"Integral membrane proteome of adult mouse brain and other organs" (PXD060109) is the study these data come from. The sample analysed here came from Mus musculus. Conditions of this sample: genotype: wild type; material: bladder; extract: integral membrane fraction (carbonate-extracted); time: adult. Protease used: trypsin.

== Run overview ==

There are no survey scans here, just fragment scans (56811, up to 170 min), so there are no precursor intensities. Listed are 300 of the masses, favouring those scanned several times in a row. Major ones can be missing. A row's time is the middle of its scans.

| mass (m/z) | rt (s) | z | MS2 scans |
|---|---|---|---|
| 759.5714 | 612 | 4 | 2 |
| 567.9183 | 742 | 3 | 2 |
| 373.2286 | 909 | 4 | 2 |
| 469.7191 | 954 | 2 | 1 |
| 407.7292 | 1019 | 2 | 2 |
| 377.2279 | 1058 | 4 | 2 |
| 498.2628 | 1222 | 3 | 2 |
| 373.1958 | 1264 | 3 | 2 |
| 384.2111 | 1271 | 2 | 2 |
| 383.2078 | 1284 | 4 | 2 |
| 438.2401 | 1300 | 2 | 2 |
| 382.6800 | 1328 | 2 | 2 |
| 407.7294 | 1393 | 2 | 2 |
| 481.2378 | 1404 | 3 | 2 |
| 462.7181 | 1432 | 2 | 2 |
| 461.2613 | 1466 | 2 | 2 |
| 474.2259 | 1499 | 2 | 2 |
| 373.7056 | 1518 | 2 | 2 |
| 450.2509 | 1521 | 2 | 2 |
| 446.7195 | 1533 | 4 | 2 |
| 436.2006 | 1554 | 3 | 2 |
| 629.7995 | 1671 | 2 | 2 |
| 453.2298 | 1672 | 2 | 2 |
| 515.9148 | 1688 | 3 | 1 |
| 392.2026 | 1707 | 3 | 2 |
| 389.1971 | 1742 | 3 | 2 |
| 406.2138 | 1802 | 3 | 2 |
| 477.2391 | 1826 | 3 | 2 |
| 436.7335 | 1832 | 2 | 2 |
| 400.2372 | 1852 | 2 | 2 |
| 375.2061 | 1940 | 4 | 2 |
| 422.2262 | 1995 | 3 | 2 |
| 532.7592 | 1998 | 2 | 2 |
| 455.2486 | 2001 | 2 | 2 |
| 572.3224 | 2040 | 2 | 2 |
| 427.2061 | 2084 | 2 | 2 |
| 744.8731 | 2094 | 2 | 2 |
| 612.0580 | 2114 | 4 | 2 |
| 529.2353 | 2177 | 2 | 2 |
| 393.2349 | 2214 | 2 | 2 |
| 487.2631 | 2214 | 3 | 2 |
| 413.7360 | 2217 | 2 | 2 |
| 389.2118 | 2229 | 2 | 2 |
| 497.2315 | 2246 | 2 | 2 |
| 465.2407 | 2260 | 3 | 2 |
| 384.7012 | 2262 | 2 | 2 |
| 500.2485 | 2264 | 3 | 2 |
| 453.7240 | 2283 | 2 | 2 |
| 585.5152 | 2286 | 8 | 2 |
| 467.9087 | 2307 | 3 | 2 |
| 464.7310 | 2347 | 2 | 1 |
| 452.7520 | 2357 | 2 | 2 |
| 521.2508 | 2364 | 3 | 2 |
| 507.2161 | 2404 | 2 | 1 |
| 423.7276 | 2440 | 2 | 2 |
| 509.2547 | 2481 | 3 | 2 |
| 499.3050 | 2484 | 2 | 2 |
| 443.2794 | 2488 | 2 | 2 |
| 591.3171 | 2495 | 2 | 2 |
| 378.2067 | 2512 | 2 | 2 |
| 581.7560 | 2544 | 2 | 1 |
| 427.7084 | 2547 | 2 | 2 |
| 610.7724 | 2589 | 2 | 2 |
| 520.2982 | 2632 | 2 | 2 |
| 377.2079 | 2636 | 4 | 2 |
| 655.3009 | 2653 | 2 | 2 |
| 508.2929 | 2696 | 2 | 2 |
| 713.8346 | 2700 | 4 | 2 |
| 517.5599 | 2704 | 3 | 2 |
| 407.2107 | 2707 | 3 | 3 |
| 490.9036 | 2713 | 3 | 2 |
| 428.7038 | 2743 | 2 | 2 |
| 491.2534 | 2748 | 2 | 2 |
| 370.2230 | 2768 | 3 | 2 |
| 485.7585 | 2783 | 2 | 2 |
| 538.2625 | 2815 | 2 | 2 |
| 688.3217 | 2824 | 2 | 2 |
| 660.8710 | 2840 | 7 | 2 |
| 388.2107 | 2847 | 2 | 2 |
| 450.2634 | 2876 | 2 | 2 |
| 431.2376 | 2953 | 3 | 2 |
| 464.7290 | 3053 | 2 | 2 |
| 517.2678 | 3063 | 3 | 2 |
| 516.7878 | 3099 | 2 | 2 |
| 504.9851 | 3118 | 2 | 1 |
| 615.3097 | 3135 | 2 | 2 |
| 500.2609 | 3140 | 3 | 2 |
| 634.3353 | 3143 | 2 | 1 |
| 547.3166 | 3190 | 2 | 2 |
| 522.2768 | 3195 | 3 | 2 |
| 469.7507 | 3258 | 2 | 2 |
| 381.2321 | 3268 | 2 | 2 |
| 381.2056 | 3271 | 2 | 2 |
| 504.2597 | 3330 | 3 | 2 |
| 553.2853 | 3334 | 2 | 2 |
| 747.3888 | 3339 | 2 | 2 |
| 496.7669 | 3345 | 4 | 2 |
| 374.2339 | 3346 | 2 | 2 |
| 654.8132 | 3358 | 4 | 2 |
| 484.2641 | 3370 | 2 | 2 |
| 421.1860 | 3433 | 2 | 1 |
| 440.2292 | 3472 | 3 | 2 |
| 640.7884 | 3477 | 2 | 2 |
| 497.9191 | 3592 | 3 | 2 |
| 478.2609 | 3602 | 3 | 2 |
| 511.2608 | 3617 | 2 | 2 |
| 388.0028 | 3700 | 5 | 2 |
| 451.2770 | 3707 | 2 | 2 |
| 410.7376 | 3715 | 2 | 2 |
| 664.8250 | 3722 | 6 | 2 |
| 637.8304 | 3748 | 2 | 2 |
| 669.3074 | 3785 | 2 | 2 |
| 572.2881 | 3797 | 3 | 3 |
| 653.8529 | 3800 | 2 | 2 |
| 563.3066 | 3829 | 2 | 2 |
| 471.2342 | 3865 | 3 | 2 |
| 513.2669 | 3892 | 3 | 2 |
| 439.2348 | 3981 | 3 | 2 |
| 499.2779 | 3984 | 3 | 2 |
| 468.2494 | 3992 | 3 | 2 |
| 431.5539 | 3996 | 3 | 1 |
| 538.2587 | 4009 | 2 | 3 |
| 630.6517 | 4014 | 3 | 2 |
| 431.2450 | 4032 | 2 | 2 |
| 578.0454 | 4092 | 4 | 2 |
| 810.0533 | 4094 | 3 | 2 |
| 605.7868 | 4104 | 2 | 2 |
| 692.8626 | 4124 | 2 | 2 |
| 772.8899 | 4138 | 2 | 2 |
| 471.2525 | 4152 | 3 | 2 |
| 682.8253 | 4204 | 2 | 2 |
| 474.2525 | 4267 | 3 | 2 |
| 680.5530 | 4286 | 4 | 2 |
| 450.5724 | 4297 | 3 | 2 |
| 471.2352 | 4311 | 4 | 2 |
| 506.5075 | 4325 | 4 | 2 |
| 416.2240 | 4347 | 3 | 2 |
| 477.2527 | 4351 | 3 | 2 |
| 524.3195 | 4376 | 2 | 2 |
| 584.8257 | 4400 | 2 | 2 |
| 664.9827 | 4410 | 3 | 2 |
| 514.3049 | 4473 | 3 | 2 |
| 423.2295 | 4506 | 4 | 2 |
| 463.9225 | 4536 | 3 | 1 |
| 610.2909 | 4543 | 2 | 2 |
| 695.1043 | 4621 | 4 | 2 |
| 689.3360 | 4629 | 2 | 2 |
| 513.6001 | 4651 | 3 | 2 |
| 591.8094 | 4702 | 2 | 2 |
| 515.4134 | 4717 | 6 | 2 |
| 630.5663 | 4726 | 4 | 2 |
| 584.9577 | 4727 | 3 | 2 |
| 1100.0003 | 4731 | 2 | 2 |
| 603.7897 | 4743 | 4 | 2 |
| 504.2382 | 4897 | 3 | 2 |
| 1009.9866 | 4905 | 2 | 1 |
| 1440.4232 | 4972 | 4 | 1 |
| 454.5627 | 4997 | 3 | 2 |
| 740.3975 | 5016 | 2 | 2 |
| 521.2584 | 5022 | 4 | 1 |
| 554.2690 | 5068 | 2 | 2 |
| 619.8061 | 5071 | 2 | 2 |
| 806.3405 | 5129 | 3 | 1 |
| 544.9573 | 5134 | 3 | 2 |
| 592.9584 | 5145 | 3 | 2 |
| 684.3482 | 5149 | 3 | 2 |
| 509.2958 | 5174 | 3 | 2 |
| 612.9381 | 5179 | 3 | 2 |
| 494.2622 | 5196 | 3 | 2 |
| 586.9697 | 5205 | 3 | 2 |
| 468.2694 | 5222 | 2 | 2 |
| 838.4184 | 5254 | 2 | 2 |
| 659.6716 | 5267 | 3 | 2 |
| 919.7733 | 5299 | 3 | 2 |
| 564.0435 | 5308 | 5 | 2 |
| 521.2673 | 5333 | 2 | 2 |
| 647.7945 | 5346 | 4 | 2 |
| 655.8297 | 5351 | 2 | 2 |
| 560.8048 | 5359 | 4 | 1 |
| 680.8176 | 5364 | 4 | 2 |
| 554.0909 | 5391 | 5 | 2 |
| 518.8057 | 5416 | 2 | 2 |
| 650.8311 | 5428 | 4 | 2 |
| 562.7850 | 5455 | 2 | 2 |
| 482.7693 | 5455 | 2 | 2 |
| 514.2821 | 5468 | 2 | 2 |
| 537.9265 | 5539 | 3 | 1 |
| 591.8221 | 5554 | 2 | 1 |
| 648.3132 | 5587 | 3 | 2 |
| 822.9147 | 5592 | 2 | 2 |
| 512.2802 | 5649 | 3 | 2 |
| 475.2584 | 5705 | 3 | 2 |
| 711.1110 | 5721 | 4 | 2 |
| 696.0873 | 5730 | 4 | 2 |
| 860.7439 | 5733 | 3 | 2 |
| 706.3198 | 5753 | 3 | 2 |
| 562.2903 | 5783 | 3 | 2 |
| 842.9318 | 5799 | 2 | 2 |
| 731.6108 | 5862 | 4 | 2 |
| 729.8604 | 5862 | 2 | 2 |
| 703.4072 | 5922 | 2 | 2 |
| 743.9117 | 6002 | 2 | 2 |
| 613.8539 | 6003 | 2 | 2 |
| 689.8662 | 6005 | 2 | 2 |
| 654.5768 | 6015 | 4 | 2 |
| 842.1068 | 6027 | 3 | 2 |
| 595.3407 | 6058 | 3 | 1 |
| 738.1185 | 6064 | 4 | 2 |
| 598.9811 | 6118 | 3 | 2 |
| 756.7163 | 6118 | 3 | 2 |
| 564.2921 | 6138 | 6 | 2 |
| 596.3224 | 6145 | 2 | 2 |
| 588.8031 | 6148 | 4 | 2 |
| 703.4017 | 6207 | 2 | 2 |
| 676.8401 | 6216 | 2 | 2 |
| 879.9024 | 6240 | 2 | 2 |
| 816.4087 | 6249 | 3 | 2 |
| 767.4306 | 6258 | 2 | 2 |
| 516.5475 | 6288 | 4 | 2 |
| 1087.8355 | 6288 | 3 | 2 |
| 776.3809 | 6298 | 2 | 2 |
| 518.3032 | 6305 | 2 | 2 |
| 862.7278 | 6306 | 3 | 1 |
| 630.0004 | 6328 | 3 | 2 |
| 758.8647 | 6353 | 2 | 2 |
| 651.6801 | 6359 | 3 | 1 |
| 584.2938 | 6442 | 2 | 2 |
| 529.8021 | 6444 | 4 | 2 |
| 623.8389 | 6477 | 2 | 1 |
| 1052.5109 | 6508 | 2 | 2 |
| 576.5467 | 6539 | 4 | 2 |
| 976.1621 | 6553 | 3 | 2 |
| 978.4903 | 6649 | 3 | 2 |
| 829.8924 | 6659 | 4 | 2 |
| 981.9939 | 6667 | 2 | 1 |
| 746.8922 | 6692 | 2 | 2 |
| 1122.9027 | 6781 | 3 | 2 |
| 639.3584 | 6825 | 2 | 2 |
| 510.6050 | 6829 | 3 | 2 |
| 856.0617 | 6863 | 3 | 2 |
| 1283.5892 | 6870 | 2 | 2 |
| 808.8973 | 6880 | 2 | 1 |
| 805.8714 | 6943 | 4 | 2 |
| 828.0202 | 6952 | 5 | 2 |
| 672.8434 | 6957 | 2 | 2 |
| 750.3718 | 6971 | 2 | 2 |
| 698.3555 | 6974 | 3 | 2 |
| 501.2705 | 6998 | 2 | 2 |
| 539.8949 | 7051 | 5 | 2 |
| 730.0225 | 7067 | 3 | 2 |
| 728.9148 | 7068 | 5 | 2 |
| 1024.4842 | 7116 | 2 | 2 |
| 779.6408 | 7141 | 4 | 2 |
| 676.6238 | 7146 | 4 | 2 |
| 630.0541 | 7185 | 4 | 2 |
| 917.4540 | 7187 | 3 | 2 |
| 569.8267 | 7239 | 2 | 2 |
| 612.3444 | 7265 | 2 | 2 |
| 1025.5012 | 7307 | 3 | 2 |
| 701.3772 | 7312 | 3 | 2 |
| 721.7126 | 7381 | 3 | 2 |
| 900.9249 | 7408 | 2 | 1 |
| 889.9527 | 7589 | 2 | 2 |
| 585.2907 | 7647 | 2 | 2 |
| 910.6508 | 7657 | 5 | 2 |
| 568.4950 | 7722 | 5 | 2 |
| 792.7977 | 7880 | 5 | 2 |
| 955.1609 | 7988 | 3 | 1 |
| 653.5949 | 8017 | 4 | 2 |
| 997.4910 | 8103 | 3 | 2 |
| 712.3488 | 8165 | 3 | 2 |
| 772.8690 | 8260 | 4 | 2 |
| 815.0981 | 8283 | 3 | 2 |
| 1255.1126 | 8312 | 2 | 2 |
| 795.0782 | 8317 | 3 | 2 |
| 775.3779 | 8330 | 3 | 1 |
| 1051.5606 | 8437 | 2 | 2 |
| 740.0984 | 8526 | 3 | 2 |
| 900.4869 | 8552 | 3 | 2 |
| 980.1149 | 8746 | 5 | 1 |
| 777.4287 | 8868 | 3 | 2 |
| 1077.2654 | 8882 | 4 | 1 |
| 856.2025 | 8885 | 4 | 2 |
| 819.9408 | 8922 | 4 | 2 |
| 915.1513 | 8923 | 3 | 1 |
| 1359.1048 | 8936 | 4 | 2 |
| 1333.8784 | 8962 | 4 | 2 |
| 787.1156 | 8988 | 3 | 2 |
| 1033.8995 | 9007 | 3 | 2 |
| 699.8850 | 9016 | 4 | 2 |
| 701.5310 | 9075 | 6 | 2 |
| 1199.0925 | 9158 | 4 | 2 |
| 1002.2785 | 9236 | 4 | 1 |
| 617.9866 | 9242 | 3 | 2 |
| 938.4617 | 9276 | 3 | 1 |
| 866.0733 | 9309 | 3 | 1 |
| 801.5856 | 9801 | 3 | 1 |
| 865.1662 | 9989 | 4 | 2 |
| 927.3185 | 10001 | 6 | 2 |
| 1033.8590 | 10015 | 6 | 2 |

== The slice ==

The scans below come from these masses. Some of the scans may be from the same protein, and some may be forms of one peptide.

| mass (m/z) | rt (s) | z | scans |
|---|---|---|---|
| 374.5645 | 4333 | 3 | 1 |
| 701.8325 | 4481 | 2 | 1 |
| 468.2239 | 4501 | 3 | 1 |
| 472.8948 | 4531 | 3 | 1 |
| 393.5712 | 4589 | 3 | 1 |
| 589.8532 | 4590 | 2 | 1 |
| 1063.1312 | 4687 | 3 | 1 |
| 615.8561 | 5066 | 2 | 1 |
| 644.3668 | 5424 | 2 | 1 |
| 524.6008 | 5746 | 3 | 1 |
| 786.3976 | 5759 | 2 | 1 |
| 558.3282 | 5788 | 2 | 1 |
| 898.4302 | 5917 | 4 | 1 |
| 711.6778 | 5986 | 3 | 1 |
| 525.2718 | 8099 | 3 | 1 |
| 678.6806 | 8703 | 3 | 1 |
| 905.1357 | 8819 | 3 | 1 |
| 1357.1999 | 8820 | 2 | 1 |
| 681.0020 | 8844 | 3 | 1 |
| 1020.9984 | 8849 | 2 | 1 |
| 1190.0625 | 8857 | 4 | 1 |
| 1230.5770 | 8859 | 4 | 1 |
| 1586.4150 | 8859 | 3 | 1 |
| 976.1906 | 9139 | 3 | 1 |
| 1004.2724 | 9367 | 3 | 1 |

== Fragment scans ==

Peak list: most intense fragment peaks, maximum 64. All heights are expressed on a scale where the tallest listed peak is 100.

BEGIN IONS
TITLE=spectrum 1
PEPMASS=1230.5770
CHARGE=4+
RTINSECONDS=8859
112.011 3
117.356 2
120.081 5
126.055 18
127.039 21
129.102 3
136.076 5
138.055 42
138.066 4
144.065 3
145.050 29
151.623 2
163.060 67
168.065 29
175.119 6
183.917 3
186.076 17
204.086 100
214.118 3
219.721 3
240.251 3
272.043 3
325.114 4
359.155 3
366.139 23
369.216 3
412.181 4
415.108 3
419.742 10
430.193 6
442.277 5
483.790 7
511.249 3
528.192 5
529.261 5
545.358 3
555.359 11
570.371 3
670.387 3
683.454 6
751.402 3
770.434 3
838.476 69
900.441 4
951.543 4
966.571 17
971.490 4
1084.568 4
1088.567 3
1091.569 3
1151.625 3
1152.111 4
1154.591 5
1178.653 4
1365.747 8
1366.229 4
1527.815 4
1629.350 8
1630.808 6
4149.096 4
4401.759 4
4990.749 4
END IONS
Marked peaks:
mz,ion
175.119,y1
442.277,y4
555.359,y5
670.387,y6
838.476,y8
419.742,y8(2+)
900.441,b9
971.490,b10
1084.568,b11
138.055,HexNAc fragment oxonium
144.065,HexNAc fragment oxonium
168.065,HexNAc-2H2O oxonium
186.076,HexNAc-H2O oxonium
204.086,HexNAc oxonium
366.139,HexHexNAc oxonium
528.192,Hex2HexNAc oxonium
1527.815,Y0(2+)
1629.350,Y1(2+)
359.155,int(AADT)
136.076,Imm-Y
Top hit: KAADTAVGWALGYMLN[+1864.6342]LTNLIPADLPGLR
How sure: 90%

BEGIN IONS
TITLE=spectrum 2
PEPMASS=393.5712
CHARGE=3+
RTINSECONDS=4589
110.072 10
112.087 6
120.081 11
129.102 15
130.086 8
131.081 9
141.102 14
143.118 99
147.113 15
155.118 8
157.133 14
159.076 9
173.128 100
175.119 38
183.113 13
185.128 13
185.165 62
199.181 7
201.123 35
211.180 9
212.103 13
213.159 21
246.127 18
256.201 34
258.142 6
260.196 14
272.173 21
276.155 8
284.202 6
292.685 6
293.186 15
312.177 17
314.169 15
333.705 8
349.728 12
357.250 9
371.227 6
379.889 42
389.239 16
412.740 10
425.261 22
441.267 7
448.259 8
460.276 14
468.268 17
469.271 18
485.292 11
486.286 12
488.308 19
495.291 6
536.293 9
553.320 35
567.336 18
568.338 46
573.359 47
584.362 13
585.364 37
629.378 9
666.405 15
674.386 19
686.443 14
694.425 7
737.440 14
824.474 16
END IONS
Marked peaks:
mz,ion
175.119,y1
312.177,y2
425.261,y3
553.320,y4
666.405,y5
333.705,y5(2+)
737.440,y6
824.474,y7
412.740,y7(2+)
448.259,y8(2+)
536.293,y4-17
495.291,b5-18
143.118,a1
256.201,a2
110.072,Imm-H
112.087,Imm-R-17
Top hit: [+57.0215]-LLASALQIHR
How sure: 65%

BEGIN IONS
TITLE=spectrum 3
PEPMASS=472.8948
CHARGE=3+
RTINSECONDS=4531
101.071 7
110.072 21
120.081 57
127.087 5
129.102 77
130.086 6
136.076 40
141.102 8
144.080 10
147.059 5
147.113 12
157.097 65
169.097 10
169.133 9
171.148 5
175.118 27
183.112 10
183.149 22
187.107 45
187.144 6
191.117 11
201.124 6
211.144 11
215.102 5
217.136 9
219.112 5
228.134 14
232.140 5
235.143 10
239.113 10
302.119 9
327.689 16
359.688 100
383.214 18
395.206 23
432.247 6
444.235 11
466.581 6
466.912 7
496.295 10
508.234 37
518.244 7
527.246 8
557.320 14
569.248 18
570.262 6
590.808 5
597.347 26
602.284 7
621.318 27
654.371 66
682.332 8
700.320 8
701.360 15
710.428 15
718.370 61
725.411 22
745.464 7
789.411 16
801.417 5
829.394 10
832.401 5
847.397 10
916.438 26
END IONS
Marked peaks:
mz,ion
175.118,y1
232.140,y2
395.206,y3
569.248,y4
682.332,y5
829.394,y6
916.438,y7
527.246,y8(2+)
518.244,y8-18(2+)
570.262,b5-18
235.143,a2
110.072,Imm-H
120.081,Imm-F
136.076,Imm-Y
Top hit: VYTHSFLC[+71.0371]YGR
How sure: 75%

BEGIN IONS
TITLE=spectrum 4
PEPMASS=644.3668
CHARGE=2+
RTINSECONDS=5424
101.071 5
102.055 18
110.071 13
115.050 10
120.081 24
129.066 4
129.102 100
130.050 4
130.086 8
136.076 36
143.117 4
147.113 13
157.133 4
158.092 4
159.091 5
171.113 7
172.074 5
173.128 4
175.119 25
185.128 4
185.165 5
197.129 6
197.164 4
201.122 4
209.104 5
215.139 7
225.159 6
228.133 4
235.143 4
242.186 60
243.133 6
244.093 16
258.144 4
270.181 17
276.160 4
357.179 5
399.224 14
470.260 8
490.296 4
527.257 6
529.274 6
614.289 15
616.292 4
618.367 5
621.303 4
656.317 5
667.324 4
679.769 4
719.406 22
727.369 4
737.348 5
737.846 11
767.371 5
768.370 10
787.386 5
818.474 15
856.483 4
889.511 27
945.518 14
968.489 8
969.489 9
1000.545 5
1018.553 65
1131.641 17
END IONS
Marked peaks:
mz,ion
175.119,y1
490.296,y4
719.406,y6
818.474,y7
889.511,y8
1018.553,y9
1131.641,y10
270.181,b2
399.224,b3
470.260,b4
158.092,y1-17
1000.545,y9-18
129.102,a1
242.186,a2
143.117,int(AV-28)
171.113,int(AV)
173.128,int(VT-28)
197.129,int(TL-18)
201.122,int(VT)
215.139,int(TL)
243.133,int(LE)
101.071,Imm-Q
102.055,Imm-E
Top hit: [+57.0215]-VLEAVTQTLTR
How sure: 75%

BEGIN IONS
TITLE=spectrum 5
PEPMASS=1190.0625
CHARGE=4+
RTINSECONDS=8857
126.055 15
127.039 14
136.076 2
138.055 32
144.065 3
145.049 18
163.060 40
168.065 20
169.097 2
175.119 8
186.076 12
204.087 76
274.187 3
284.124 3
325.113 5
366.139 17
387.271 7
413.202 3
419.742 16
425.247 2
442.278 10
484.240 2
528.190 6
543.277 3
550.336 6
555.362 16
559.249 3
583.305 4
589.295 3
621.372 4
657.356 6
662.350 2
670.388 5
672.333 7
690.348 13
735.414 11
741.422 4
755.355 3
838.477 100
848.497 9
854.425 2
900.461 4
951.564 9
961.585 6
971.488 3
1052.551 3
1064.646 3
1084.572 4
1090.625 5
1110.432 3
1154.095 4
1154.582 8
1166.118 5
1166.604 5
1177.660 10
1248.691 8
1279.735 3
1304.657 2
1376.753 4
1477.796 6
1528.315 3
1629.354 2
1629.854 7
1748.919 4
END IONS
Marked peaks: no ion series assigned
Top hit: unidentified

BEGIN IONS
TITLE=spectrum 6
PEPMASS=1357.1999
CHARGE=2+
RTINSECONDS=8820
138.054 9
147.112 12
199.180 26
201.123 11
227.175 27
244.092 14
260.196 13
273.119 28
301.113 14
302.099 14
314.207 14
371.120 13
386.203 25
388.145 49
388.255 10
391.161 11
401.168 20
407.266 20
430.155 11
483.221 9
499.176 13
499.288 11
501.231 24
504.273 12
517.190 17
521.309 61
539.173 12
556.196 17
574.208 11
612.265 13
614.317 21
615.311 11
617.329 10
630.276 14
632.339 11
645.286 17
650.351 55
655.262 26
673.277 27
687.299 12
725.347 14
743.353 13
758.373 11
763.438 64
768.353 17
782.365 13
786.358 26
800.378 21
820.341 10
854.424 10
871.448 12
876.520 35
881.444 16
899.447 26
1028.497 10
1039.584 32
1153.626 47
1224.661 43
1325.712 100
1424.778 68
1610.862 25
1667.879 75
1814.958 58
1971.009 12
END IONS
Marked peaks:
mz,ion
147.112,y1
260.196,y2
407.266,y3
521.309,y4
650.351,y5
763.438,y6
876.520,y7
1039.584,y8
1153.626,y9
1224.661,y10
1325.712,y11
1424.778,y12
1610.862,y13
1667.879,y14
1814.958,y15
227.175,b2
314.207,b3
499.288,b5
614.317,b6
743.353,b7
800.378,b8
899.447,b9
632.339,y5-18
725.347,b7-18
782.365,b8-18
881.444,b9-18
1028.497,b10-18
199.180,a2
871.448,a9
201.123,int(LS)
244.092,int(QD)
273.119,int(SGQ)
301.113,int(GQD)
302.099,int(DEG)
386.203,int(LSGQ)
388.145,int(SGQD)
391.161,int(ENF)
401.168,int(DEGV)
430.155,int(GQDE)
Top hit: ILSGQDEGVFGWVTANYLLENFIK
How sure: 99%

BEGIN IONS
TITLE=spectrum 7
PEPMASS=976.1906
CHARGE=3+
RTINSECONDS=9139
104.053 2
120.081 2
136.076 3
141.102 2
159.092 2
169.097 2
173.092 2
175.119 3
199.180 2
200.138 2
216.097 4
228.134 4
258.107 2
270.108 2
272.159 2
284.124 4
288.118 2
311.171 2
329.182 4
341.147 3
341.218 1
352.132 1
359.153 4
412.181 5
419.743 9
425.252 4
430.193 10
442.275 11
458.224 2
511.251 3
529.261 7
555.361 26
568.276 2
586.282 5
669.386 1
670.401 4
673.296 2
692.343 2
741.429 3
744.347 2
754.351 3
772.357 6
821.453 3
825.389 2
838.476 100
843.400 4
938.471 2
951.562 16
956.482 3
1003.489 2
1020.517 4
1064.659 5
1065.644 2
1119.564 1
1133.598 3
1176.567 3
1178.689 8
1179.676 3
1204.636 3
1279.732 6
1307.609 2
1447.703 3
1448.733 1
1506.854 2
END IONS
Marked peaks:
mz,ion
175.119,y1
442.275,y4
555.361,y5
741.429,y7
838.476,y8
419.743,y8(2+)
951.562,y9
1178.689,y11
1279.732,y12
1506.854,y14
258.107,b3
359.153,b4
430.193,b5
529.261,b6
586.282,b7
772.357,b8
843.400,b9
956.482,b10
1176.567,b12
1307.609,b13
425.252,y4-17
821.453,y8-17
341.147,b4-18
412.181,b5-18
511.251,b6-18
568.276,b7-18
754.351,b8-18
825.389,b9-18
938.471,b10-18
141.102,int(PA-28)
169.097,int(PA)
173.092,int(TA)
200.138,int(LN-28)
216.097,int(TN)
228.134,int(LN)
270.108,int(ADT-18)
272.159,int(TAV)
284.124,int(PAD)
288.118,int(ADT)
311.171,int(NLT-18)
329.182,int(NLT)
341.218,int(LNL)
352.132,int(GYM)
104.053,Imm-M
136.076,Imm-Y
159.092,Imm-W
Top hit: AADTAVGWALGYMLNLTNLIPADLPGLR
How sure: 99%

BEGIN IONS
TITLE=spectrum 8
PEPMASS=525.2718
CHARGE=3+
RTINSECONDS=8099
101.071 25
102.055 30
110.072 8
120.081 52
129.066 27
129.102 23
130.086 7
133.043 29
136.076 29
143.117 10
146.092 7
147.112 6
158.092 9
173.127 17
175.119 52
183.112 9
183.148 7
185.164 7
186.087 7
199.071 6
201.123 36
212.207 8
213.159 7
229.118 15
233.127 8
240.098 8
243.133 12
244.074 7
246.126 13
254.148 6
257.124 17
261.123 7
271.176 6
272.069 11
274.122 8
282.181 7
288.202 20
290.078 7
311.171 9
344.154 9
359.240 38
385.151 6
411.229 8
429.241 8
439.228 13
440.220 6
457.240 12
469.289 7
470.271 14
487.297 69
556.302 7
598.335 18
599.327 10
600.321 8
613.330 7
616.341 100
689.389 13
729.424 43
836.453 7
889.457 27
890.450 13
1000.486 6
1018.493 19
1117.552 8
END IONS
Marked peaks:
mz,ion
175.119,y1
288.202,y2
359.240,y3
487.297,y4
616.341,y5
729.424,y6
889.457,y7
1018.493,y8
1117.552,y9
129.066,b2
257.124,b3
344.154,b4
457.240,b5
556.302,b6
158.092,y1-17
271.176,y2-17
469.289,y4-18
470.271,y4-17
598.335,y5-18
1000.486,y8-18
240.098,b3-17
439.228,b5-18
101.071,a2
429.241,a5
173.127,int(SL-28)
183.112,int(SL-18)
185.164,int(LV-28)
186.087,int(GQ)
201.123,int(SL)
213.159,int(LV)
229.118,int(VE)
243.133,int(LE)
246.126,int(C[+57.0215]L-28)
272.069,int(EC[+57.0215]-18)
274.122,int(C[+57.0215]L)
290.078,int(EC[+57.0215])
102.055,Imm-E
133.043,Imm-C(cam)
Top hit: AGQSLVEC[+57.0215]LEQALR
How sure: 99%

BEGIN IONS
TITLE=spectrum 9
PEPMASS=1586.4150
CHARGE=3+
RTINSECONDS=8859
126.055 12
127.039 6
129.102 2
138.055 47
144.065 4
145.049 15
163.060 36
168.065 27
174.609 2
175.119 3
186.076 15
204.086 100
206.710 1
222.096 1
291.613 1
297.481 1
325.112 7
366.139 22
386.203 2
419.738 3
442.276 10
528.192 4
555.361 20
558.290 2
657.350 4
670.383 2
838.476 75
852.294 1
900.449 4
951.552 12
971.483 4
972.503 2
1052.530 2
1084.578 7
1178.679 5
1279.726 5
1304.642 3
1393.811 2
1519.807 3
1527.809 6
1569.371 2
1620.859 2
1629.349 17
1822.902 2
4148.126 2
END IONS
Marked peaks:
mz,ion
175.119,y1
442.276,y4
555.361,y5
670.383,y6
838.476,y8
419.738,y8(2+)
951.552,y9
1178.679,y11
1279.726,y12
386.203,b4
558.290,b6
657.350,b7
900.449,b9
971.483,b10
1084.578,b11
1304.642,b13
1052.530,b20(2+)
138.055,HexNAc fragment oxonium
144.065,HexNAc fragment oxonium
168.065,HexNAc-2H2O oxonium
186.076,HexNAc-H2O oxonium
204.086,HexNAc oxonium
366.139,HexHexNAc oxonium
528.192,Hex2HexNAc oxonium
1527.809,Y0(2+)
1629.349,Y1(2+)
Top hit: KAADTAVGWALGYMLN[+1702.5813]LTNLIPADLPGLR
How sure: 90%

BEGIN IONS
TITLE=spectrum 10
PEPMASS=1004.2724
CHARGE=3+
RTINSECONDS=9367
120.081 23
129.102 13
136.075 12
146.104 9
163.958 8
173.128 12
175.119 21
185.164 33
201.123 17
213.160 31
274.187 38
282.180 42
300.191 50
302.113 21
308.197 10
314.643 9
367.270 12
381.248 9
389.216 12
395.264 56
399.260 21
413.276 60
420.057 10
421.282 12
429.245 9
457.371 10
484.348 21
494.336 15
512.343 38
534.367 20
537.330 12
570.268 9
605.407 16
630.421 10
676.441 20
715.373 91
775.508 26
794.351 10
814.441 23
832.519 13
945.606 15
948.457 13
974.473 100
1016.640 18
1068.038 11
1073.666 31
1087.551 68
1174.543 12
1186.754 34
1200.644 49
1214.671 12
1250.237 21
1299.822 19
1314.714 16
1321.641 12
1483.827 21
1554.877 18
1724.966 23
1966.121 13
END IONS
Marked peaks:
mz,ion
175.119,y1
274.187,y2
389.216,y3
715.373,y6
814.441,y7
974.473,y8
1087.551,y9
1200.644,y10
1483.827,y13
1554.877,y14
1724.966,y16
1966.121,y19
1250.237,y24(2+)
213.160,b2
300.191,b3
413.276,b4
512.343,b5
282.180,b3-18
395.264,b4-18
494.336,b5-18
185.164,a2
484.348,a5
173.128,int(SL-28)
201.123,int(SL)
308.197,int(PPL)
399.260,int(VSLV)
421.282,int(PPLL)
534.367,int(PPLLL)
Top hit: LVSLVPPLLLAAVGLAGLLLLC[+57.0215]VPTQDVR
How sure: 99%

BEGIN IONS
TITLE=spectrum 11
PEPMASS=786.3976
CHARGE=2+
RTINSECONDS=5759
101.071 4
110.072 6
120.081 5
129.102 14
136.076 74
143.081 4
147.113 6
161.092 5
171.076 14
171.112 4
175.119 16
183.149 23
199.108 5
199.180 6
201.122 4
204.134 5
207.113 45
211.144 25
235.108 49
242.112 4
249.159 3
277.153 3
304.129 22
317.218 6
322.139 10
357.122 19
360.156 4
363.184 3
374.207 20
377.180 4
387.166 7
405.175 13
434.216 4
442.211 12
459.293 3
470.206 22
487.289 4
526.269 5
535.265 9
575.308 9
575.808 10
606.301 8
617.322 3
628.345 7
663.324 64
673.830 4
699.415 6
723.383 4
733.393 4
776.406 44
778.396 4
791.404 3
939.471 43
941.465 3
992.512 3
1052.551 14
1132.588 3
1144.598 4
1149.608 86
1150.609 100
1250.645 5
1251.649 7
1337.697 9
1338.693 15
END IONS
Marked peaks:
mz,ion
175.119,y1
363.184,y3
434.216,y4
535.265,y5
606.301,y6
663.324,y7
776.406,y8
939.471,y9
1052.551,y10
1149.608,y11
575.308,y11(2+)
1250.645,y12
1337.697,y13
235.108,b2
322.139,b3
1132.588,y11-17
617.322,y12-17(2+)
304.129,b3-18
405.175,b4-18
207.113,a2
171.112,int(LG)
183.149,int(PL-28)
199.108,int(TP)
211.144,int(PL)
249.159,int(LY-28)
277.153,int(LY)
374.207,int(PLY)
487.289,int(PLYL)
136.076,Imm-Y
575.808,y11(2+) isotope
1150.609,y11 isotope
1251.649,y12 isotope
1338.693,y13 isotope
Top hit: YASTPLYLGATAGMR
How sure: 99%

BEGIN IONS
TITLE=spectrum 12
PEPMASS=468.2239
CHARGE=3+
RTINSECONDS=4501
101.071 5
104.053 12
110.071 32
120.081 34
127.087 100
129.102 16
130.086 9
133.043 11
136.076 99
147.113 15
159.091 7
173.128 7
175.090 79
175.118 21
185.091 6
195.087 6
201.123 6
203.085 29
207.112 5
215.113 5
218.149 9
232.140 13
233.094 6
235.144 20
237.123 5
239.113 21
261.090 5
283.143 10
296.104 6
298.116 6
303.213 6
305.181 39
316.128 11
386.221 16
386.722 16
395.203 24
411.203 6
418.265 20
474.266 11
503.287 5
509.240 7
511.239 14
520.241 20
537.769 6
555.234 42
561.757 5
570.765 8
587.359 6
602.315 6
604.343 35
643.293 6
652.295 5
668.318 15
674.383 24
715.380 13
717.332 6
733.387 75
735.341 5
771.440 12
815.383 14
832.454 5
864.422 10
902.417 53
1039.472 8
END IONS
Marked peaks:
mz,ion
175.118,y1
232.140,y2
395.203,y3
555.234,y4
668.318,y5
815.383,y6
902.417,y7
1039.472,y8
520.241,y8(2+)
570.765,y9(2+)
652.295,y10(2+)
735.341,b6
215.113,y2-17
511.239,y8-18(2+)
561.757,y9-18(2+)
643.293,y10-18(2+)
717.332,b6-18
235.144,a2
110.071,Imm-H
120.081,Imm-F
133.043,Imm-C(cam)
136.076,Imm-Y
Top hit: VYTHSFLC[+57.0215]YGR
How sure: 99%
Probable co-eluting peptide: AMEWISAK, charge 2, m/z 468.24; its peaks: y1 147.113, b2 203.085, y2 218.149, y3 305.181, y4 418.265, y5 604.343, y6 733.387, y7 864.422

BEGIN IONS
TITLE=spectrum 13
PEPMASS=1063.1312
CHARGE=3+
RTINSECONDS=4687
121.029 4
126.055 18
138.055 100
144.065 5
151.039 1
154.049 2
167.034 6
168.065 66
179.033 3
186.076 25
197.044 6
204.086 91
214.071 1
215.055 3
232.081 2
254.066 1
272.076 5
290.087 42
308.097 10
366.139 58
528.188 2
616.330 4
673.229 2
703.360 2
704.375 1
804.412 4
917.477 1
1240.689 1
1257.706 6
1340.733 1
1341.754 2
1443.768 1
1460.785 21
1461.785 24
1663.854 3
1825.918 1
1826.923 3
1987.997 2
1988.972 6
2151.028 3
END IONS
Marked peaks:
mz,ion
616.330,y6
703.360,y7
804.412,y8
917.477,y9
138.055,HexNAc fragment oxonium
144.065,HexNAc fragment oxonium
168.065,HexNAc-2H2O oxonium
186.076,HexNAc-H2O oxonium
204.086,HexNAc oxonium
290.087,NeuGc-H2O oxonium
308.097,NeuGc oxonium
366.139,HexHexNAc oxonium
528.188,Hex2HexNAc oxonium
1257.706,Y0
1460.785,Y1
1663.854,Y2
1825.918,Y3
1987.997,Y4
1461.785,Y1 isotope
Top hit: LLN[+1929.6719]LTSPEATAK
How sure: 90%

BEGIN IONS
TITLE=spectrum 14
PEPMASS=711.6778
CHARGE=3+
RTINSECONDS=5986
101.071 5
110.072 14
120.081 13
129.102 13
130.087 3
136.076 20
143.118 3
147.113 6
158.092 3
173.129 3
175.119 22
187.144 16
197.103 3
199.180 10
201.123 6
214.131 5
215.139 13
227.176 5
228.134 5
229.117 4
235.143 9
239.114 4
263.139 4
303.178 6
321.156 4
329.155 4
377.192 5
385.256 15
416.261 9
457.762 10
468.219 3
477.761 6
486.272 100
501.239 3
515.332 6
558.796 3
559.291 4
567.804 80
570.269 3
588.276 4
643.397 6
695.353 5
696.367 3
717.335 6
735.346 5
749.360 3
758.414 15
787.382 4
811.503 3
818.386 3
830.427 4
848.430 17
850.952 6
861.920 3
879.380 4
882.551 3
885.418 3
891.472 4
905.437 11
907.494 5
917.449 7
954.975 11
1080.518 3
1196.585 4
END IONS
Compared with scan 12, the neutral mass is about 730.36 Da heavier. Recurring here: scan 12's b6 and y1. Moved by the same mass, divided by the ion's charge: that scan's y8(2+) to 885.418 (y14(2+) here).
Marked peaks:
mz,ion
175.119,y1
303.178,y2
416.261,y3
515.332,y4
758.414,y6
457.762,y7(2+)
486.272,y8(2+)
567.804,y9(2+)
885.418,y14(2+)
263.139,b2
588.276,b5
735.346,b6
848.430,b7
158.092,y1-17
477.761,y8-17(2+)
558.796,y9-18(2+)
559.291,y9-17(2+)
570.269,b5-18
717.335,b6-18
235.143,a2
214.131,int(GR)
228.134,int(QV)
239.114,int(TH)
329.155,int(GRD)
377.192,int(YGR)
101.071,Imm-Q
110.072,Imm-H
120.081,Imm-F
136.076,Imm-Y
Top hit: VYTHSFLC[+47.9847]YGRDQVLQR
How sure: 90%

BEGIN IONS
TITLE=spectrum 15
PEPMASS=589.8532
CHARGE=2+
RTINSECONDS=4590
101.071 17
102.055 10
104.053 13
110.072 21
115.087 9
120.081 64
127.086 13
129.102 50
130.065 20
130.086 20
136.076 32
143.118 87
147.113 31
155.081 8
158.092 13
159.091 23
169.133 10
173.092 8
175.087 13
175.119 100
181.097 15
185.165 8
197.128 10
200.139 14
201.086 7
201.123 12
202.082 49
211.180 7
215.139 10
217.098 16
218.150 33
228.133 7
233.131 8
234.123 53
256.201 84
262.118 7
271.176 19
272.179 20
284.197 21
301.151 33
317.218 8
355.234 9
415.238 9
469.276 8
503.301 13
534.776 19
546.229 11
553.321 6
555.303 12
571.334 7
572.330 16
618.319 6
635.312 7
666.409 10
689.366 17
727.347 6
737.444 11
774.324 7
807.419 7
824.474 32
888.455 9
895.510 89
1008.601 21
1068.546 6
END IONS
Marked peaks:
mz,ion
175.119,y1
553.321,y4
666.409,y5
737.444,y6
824.474,y7
895.510,y8
1008.601,y9
284.197,b2
355.234,b3
158.092,y1-17
143.118,a1
256.201,a2
101.071,Imm-Q
110.072,Imm-H
Top hit: [+57.0215]-LLASALQIHR
How sure: 75%

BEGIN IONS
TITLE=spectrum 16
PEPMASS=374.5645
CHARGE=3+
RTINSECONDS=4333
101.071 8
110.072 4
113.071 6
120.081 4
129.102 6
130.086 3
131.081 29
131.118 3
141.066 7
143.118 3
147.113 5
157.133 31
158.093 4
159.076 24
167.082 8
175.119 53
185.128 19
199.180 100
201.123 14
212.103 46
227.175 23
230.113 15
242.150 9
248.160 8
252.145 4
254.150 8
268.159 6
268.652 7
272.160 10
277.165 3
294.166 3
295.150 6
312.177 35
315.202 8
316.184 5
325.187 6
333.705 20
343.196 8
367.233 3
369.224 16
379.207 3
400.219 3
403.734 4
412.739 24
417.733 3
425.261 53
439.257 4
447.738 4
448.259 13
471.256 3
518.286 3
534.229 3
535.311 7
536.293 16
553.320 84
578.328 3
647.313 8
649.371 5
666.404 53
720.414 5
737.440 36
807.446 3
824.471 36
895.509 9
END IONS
Marked peaks:
mz,ion
175.119,y1
312.177,y2
425.261,y3
553.320,y4
277.165,y4(2+)
666.404,y5
333.705,y5(2+)
737.440,y6
369.224,y6(2+)
824.471,y7
412.739,y7(2+)
895.509,y8
448.259,y8(2+)
227.175,b2
158.093,y1-17
294.166,y2-18
295.150,y2-17
535.311,y4-18
536.293,y4-17
268.652,y4-17(2+)
649.371,y5-17
720.414,y6-17
807.446,y7-17
403.734,y7-18(2+)
439.257,y8-18(2+)
367.233,b4-18
199.180,a2
131.081,int(AS-28)
141.066,int(AS-18)
157.133,int(LA-28)
159.076,int(AS)
185.128,int(LA)
212.103,int(ASA-18)
230.113,int(ASA)
242.150,int(LQ)
254.150,int(LAS-18)
272.160,int(LAS)
343.196,int(LASA)
379.207,int(QIH)
400.219,int(SALQ)
101.071,Imm-Q
110.072,Imm-H
Top hit: LLASALQIHR
How sure: 99%

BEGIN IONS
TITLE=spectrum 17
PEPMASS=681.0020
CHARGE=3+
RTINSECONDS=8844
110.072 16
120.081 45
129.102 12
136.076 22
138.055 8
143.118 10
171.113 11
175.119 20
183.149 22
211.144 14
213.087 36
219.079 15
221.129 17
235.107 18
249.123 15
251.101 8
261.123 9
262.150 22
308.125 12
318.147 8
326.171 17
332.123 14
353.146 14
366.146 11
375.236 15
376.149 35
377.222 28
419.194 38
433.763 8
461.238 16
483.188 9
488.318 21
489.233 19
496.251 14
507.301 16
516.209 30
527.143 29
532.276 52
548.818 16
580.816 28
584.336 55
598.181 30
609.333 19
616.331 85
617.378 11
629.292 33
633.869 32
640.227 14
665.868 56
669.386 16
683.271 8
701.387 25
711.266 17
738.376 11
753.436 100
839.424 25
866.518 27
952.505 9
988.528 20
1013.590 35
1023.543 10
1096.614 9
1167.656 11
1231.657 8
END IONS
Marked peaks:
mz,ion
175.119,y1
262.150,y2
375.236,y3
488.318,y4
753.436,y6
377.222,y6(2+)
866.518,y7
433.763,y7(2+)
1013.590,y8
507.301,y8(2+)
580.816,y9(2+)
1231.657,y10
616.331,y10(2+)
665.868,y11(2+)
701.387,y12(2+)
211.144,b2
326.171,b3
489.233,b4
640.227,b5
711.266,b6
548.818,y9-64(2+)
1167.656,y10-64
584.336,y10-64(2+)
633.869,y11-64(2+)
669.386,y12-64(2+)
183.149,a2
461.238,a4
683.271,a6
143.118,int(AV-28)
171.113,int(AV)
213.087,int(PD)
219.079,int(AM[+15.9949])
318.147,int(VAM[+15.9949])
366.146,int(AM[+15.9949]F)
376.149,int(PDY)
527.143,int(PDYC[+47.9847])
598.181,int(PDYC[+47.9847]A)
110.072,Imm-H
120.081,Imm-F
136.076,Imm-Y
Top hit: LPDYC[+47.9847]AVAM[+15.9949]FIHQLLSR
How sure: 90%

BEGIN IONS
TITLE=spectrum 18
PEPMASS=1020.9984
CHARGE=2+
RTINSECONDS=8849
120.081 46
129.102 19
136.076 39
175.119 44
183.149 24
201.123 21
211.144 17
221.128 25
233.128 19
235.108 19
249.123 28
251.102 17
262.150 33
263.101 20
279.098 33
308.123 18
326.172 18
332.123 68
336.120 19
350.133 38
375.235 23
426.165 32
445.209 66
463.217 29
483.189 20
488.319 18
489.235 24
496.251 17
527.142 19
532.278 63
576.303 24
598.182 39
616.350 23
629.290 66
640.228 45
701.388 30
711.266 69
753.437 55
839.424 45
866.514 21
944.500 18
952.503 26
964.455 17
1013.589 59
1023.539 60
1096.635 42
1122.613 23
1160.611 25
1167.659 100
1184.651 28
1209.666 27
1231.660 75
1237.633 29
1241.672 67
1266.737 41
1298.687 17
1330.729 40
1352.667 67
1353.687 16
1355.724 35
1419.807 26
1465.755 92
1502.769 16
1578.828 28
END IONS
Same neutral mass as scan 17, in a different charge state and at about the same time. The peaks in common include scan 17's y2, y3, y4, y6, y7, y8, y10 and y12(2+).
Marked peaks:
mz,ion
175.119,y1
262.150,y2
375.235,y3
488.319,y4
753.437,y6
866.514,y7
1013.589,y8
1231.660,y10
1330.729,y11
701.388,y12(2+)
964.455,y16(2+)
211.144,b2
326.172,b3
489.235,b4
640.228,b5
711.266,b6
1167.659,y10-64
1266.737,y11-64
183.149,a2
527.142,int(PDYC[+47.9847])
598.182,int(PDYC[+47.9847]A)
120.081,Imm-F
136.076,Imm-Y
Top hit: LPDYC[+47.9847]AVAM[+15.9949]FIHQLLSR
How sure: 90%

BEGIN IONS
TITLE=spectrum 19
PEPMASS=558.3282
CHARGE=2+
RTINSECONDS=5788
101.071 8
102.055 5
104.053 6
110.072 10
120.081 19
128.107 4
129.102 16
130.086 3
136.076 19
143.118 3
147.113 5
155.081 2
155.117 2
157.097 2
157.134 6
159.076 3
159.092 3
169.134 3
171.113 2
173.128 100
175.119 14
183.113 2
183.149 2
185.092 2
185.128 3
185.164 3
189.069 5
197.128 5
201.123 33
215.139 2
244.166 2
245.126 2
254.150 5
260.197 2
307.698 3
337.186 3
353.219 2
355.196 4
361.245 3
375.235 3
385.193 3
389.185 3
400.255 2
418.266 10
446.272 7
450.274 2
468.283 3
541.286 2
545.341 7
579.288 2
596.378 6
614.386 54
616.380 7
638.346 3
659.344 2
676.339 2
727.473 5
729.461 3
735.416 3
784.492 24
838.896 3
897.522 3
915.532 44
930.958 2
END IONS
Marked peaks:
mz,ion
147.113,y1
260.197,y2
361.245,y3
418.266,y4
614.386,y6
307.698,y6(2+)
727.473,y7
784.492,y8
915.532,y9
201.123,b2
389.185,b4
129.102,y1-18
130.086,y1-17
400.255,y4-18
596.378,y6-18
897.522,y9-18
183.113,b2-18
173.128,a2
143.118,int(GL-28)
157.097,int(VG)
159.076,int(GT)
169.134,int(PV-28)
171.113,int(GL)
189.069,int(MG)
197.128,int(PV)
215.139,int(TL)
254.150,int(PVG)
355.196,int(PVGT)
468.283,int(PVGTL)
104.053,Imm-M
Top hit: TVMGLPVGTLK
How sure: 99%
Probable co-eluting peptide: YSQTGNYELAVALSR, charge 3, m/z 557.95; its peaks: y1 175.119, y3 375.235, y4 446.272, y5 545.341, y6 616.380, y7 729.461

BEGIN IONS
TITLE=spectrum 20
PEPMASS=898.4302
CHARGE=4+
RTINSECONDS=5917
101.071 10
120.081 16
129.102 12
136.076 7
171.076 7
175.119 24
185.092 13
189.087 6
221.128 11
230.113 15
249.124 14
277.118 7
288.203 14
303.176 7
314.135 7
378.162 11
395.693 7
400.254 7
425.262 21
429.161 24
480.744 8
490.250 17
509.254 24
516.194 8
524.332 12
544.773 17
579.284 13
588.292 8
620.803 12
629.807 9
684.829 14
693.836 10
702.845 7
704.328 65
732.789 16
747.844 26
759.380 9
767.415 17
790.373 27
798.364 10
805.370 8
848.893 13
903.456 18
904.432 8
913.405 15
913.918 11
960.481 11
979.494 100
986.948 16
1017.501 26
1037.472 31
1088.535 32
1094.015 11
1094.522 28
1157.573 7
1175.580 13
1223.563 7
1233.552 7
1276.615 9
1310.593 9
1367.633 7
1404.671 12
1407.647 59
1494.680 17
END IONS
Marked peaks:
mz,ion
175.119,y1
288.203,y2
425.262,y3
524.332,y4
767.415,y6
979.494,y8
490.250,y8(2+)
1094.522,y9
1223.563,y10
1310.593,y11
1407.647,y12
704.328,y12(2+)
1494.680,y13
747.844,y13(2+)
798.364,y14(2+)
848.893,y15(2+)
913.405,y16(2+)
986.948,y17(2+)
1037.472,y18(2+)
1094.015,y19(2+)
400.254,b4
790.373,b8
395.693,b8(2+)
903.456,b9
960.481,b10
480.744,b10(2+)
1017.501,b11
509.254,b11(2+)
1088.535,b12
544.773,b12(2+)
1175.580,b13
588.292,b13(2+)
1276.615,b14
1404.671,b15
702.845,b15(2+)
759.380,b16(2+)
1157.573,b13-18
579.284,b13-18(2+)
629.807,b14-18(2+)
693.836,b15-18(2+)
171.076,int(ST-18)
185.092,int(SP)
189.087,int(ST)
221.128,int(TF-28)
230.113,int(TQ)
249.124,int(TF)
277.118,int(FE)
314.135,int(PSE)
378.162,int(TFE)
429.161,int(PSED)
101.071,Imm-Q
120.081,Imm-F
Top hit: KGTLGAM[+15.9949]DLGGASTQITFETTSPSEDPDNEVHLR
How sure: 99%

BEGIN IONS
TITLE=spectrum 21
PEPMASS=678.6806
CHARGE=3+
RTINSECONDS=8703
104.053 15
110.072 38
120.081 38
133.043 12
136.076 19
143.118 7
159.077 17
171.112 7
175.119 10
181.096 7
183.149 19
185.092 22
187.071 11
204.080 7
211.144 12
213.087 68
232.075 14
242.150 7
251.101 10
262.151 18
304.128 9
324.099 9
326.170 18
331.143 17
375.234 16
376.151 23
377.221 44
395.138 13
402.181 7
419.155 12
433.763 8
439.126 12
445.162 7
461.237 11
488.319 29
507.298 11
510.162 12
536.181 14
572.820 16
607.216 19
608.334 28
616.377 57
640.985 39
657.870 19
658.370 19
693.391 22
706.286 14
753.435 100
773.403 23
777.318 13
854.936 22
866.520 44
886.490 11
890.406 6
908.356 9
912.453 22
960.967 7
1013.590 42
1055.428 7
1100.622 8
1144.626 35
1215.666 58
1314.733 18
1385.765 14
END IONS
Relative to scan 18, the neutral mass is about 6.96 Da lighter. The peaks in common include that scan's b3, y1, y2, y3, y4, y6, y7 and y8. Shifted by that mass, divided by the ion's charge: that scan's y16(2+) to 960.967.
Marked peaks:
mz,ion
175.119,y1
262.151,y2
375.234,y3
488.319,y4
616.377,y5
753.435,y6
377.221,y6(2+)
866.520,y7
433.763,y7(2+)
1013.590,y8
507.298,y8(2+)
1144.626,y9
572.820,y9(2+)
1215.666,y10
608.334,y10(2+)
1314.733,y11
657.870,y11(2+)
1385.765,y12
693.391,y12(2+)
773.403,y13(2+)
854.936,y14(2+)
912.453,y15(2+)
960.967,y16(2+)
640.985,y16(3+)
211.144,b2
326.170,b3
890.406,b8
183.149,a2
143.118,int(AV-28)
171.112,int(AV)
185.092,int(PD-28)
204.080,int(C[+57.0215]A-28)
213.087,int(PD)
232.075,int(C[+57.0215]A)
242.150,int(QL)
324.099,int(YC[+57.0215])
331.143,int(C[+57.0215]AV)
376.151,int(PDY)
395.138,int(YC[+57.0215]A)
402.181,int(C[+57.0215]AVA)
439.126,int(DYC[+57.0215])
510.162,int(DYC[+57.0215]A)
536.181,int(PDYC[+57.0215])
607.216,int(PDYC[+57.0215]A)
706.286,int(PDYC[+57.0215]AV)
104.053,Imm-M
110.072,Imm-H
120.081,Imm-F
133.043,Imm-C(cam)
136.076,Imm-Y
658.370,y11(2+) isotope
Top hit: LPDYC[+57.0215]AVAMFIHQLLSR
How sure: 99%

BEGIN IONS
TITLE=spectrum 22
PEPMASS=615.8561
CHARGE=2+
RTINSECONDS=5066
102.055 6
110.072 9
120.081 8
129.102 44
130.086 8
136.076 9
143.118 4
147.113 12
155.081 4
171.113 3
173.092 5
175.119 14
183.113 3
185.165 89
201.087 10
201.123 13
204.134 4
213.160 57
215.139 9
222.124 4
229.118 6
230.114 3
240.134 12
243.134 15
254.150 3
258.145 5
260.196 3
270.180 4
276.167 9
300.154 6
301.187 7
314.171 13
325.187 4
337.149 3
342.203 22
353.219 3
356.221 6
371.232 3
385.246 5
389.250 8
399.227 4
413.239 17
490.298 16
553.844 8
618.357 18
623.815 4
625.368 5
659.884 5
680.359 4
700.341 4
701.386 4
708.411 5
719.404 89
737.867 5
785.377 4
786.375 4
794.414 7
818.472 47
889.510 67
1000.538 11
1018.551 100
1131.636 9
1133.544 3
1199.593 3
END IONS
Marked peaks:
mz,ion
175.119,y1
276.167,y2
389.250,y3
490.298,y4
618.357,y5
719.404,y6
818.472,y7
889.510,y8
1018.551,y9
1131.636,y10
213.160,b2
342.203,b3
413.239,b4
1000.538,y9-18
185.165,a2
385.246,a4
143.118,int(AV-28)
171.113,int(AV)
173.092,int(EA-28)
183.113,int(VT-18)
201.087,int(EA)
201.123,int(VT)
215.139,int(TL)
230.114,int(TQ)
243.134,int(LE)
300.154,int(EAV)
314.171,int(LEA)
102.055,Imm-E
Top hit: VLEAVTQTLTR
How sure: 99%

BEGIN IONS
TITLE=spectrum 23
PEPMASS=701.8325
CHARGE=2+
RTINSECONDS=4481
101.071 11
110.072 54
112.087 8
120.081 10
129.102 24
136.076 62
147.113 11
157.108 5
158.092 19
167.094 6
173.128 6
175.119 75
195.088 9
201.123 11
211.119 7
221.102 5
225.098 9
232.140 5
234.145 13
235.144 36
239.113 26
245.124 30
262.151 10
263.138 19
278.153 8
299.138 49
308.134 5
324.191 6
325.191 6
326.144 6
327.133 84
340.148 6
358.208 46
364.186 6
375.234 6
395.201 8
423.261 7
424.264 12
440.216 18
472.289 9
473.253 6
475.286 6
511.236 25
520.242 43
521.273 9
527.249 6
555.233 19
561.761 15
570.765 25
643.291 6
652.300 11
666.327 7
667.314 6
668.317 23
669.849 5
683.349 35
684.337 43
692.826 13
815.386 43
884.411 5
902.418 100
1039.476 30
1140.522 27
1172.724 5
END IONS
Same neutral mass as scan 12, in a different charge state and at about the same time. The peaks in common include scan 12's y4, y5, y6, y7, y8, y8(2+), y9(2+) and y10(2+).
Marked peaks:
mz,ion
175.119,y1
232.140,y2
395.201,y3
555.233,y4
668.317,y5
815.386,y6
902.418,y7
1039.476,y8
520.242,y8(2+)
1140.522,y9
570.765,y9(2+)
652.300,y10(2+)
263.138,b2
364.186,b3
157.108,y1-18
158.092,y1-17
884.411,y7-18
511.236,y8-18(2+)
561.761,y9-18(2+)
643.291,y10-18(2+)
235.144,a2
692.826,prec-18(2+)
211.119,int(TH-28)
221.102,int(TH-18)
225.098,int(HS)
239.113,int(TH)
308.134,int(THS-18)
326.144,int(THS)
110.072,Imm-H
112.087,Imm-R-17
120.081,Imm-F
136.076,Imm-Y
Top hit: VYTHSFLC[+57.0215]YGR
How sure: 99%

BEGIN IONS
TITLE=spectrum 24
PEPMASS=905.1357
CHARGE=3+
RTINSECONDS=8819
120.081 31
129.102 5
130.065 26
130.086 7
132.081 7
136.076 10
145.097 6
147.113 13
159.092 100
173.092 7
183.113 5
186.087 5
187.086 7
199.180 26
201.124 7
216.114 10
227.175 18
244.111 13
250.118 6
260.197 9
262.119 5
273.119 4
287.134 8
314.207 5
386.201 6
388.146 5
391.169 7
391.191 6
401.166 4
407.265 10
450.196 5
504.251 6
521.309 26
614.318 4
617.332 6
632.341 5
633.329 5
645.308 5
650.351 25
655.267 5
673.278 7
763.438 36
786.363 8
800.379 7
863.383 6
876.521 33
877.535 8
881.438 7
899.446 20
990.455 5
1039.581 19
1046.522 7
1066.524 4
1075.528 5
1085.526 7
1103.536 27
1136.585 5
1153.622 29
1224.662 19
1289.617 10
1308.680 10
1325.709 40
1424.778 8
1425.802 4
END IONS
Same neutral mass as scan 6, in a different charge state and at about the same time. The peaks in common include that scan's y5, y6, y7, y8, y9, y10, y11 and y12.
Marked peaks:
mz,ion
147.113,y1
260.197,y2
407.265,y3
521.309,y4
650.351,y5
763.438,y6
876.521,y7
1039.581,y8
1153.622,y9
1224.662,y10
1325.709,y11
1424.778,y12
227.175,b2
314.207,b3
614.318,b6
800.379,b8
899.446,b9
1046.522,b10
1103.536,b11
1289.617,b12
129.102,y1-18
130.086,y1-17
632.341,y5-18
633.329,y5-17
1308.680,y11-17
881.438,b9-18
1085.526,b11-18
199.180,a2
145.097,int(TA-28)
173.092,int(TA)
183.113,int(LS-18)
186.087,int(GQ)
201.124,int(LS)
262.119,int(NF)
273.119,int(SGQ)
287.134,int(TAN)
386.201,int(LSGQ)
388.146,int(SGQD)
401.166,int(DEGV)
450.196,int(TANY)
120.081,Imm-F
136.076,Imm-Y
159.092,Imm-W
Top hit: ILSGQDEGVFGWVTANYLLENFIK
How sure: 99%

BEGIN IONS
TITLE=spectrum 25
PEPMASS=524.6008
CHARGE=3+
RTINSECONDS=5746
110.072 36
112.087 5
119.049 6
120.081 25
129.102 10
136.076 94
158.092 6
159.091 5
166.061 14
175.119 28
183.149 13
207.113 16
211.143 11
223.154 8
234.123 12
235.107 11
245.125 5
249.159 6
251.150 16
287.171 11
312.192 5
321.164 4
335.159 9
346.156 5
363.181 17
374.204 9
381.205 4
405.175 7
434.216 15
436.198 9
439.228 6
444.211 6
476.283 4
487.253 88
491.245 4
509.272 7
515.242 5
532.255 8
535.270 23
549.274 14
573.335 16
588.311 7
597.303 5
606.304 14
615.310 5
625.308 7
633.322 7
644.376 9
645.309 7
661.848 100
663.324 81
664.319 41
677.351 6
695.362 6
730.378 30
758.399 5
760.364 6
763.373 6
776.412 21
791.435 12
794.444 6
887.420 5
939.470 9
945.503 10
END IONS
Same neutral mass as scan 11, at another charge and at about the same time. Shared peaks include that scan's y1, y3, y4, y5, y6, y7, y8 and y9.
Marked peaks:
mz,ion
175.119,y1
363.181,y3
434.216,y4
535.270,y5
606.304,y6
663.324,y7
776.412,y8
939.470,y9
235.107,b2
633.322,b6
158.092,y1-17
346.156,y3-17
645.309,y7-18
758.399,y8-18
405.175,b4-18
615.310,b6-18
207.113,a2
312.192,int(TPL)
374.204,int(PLY)
112.087,Imm-R-17
136.076,Imm-Y
Top hit: YASTPLYLGATAGMR
How sure: 99%

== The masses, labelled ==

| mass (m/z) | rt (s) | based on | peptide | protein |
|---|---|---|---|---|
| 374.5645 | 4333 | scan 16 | LLASALQIHR | Entpd2 |
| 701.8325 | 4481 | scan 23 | VYTHSFLC[+57.0215]YGR | Entpd2 |
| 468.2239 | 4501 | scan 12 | VYTHSFLC[+57.0215]YGR | Entpd2 |
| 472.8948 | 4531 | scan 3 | VYTHSFLC[+71.0371]YGR (uncertain) | Entpd2, if the peptide is right |
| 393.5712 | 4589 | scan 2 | [+57.0215]-LLASALQIHR (uncertain) | Entpd2, if the peptide is right |
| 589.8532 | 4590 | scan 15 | [+57.0215]-LLASALQIHR (uncertain) | Entpd2, if the peptide is right |
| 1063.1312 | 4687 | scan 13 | LLN[+1929.6719]LTSPEATAK | Entpd2 |
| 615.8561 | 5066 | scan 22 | VLEAVTQTLTR | Entpd2 |
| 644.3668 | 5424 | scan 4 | [+57.0215]-VLEAVTQTLTR (uncertain) | Entpd2, if the peptide is right |
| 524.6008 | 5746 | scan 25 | YASTPLYLGATAGMR | Entpd2 |
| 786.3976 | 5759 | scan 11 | YASTPLYLGATAGMR | Entpd2 |
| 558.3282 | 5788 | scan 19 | TVMGLPVGTLK | Entpd2 |
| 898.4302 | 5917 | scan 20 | KGTLGAM[+15.9949]DLGGASTQITFETTSPSEDPDNEVHLR | Entpd2 |
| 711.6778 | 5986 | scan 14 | VYTHSFLC[+47.9847]YGRDQVLQR | Entpd2 |
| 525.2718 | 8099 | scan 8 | AGQSLVEC[+57.0215]LEQALR | Entpd2 |
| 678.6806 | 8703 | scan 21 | LPDYC[+57.0215]AVAMFIHQLLSR | Entpd2 |
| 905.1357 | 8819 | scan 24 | ILSGQDEGVFGWVTANYLLENFIK | Entpd2 |
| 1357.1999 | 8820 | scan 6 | ILSGQDEGVFGWVTANYLLENFIK | Entpd2 |
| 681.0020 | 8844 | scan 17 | LPDYC[+47.9847]AVAM[+15.9949]FIHQLLSR | Entpd2 |
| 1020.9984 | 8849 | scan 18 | LPDYC[+47.9847]AVAM[+15.9949]FIHQLLSR | Entpd2 |
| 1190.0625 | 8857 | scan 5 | not assigned | - |
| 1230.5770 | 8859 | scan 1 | KAADTAVGWALGYMLN[+1864.6342]LTNLIPADLPGLR | Entpd2 |
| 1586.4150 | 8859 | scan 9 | KAADTAVGWALGYMLN[+1702.5813]LTNLIPADLPGLR | Entpd2 |
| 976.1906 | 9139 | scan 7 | AADTAVGWALGYMLNLTNLIPADLPGLR | Entpd2 |
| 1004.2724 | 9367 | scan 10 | LVSLVPPLLLAAVGLAGLLLLC[+57.0215]VPTQDVR | Entpd2 |

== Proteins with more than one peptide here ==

- Scans 1, 6, 7, 8, 9, 10, 11, 12, 13, 14, 16, 17, 18, 19, 20, 21, 22, 23, 24 and 25: 14 peptides of Ectonucleoside triphosphate diphosphohydrolase 2 (Entpd2, O55026). These scans cover residues 5-33, 92-105, 112-149, 159-182, 194-227, 235-261, 357-367, 395-411 and 428-456 of its 495 residues. Scans 2, 3, 4 and 15 may belong here too.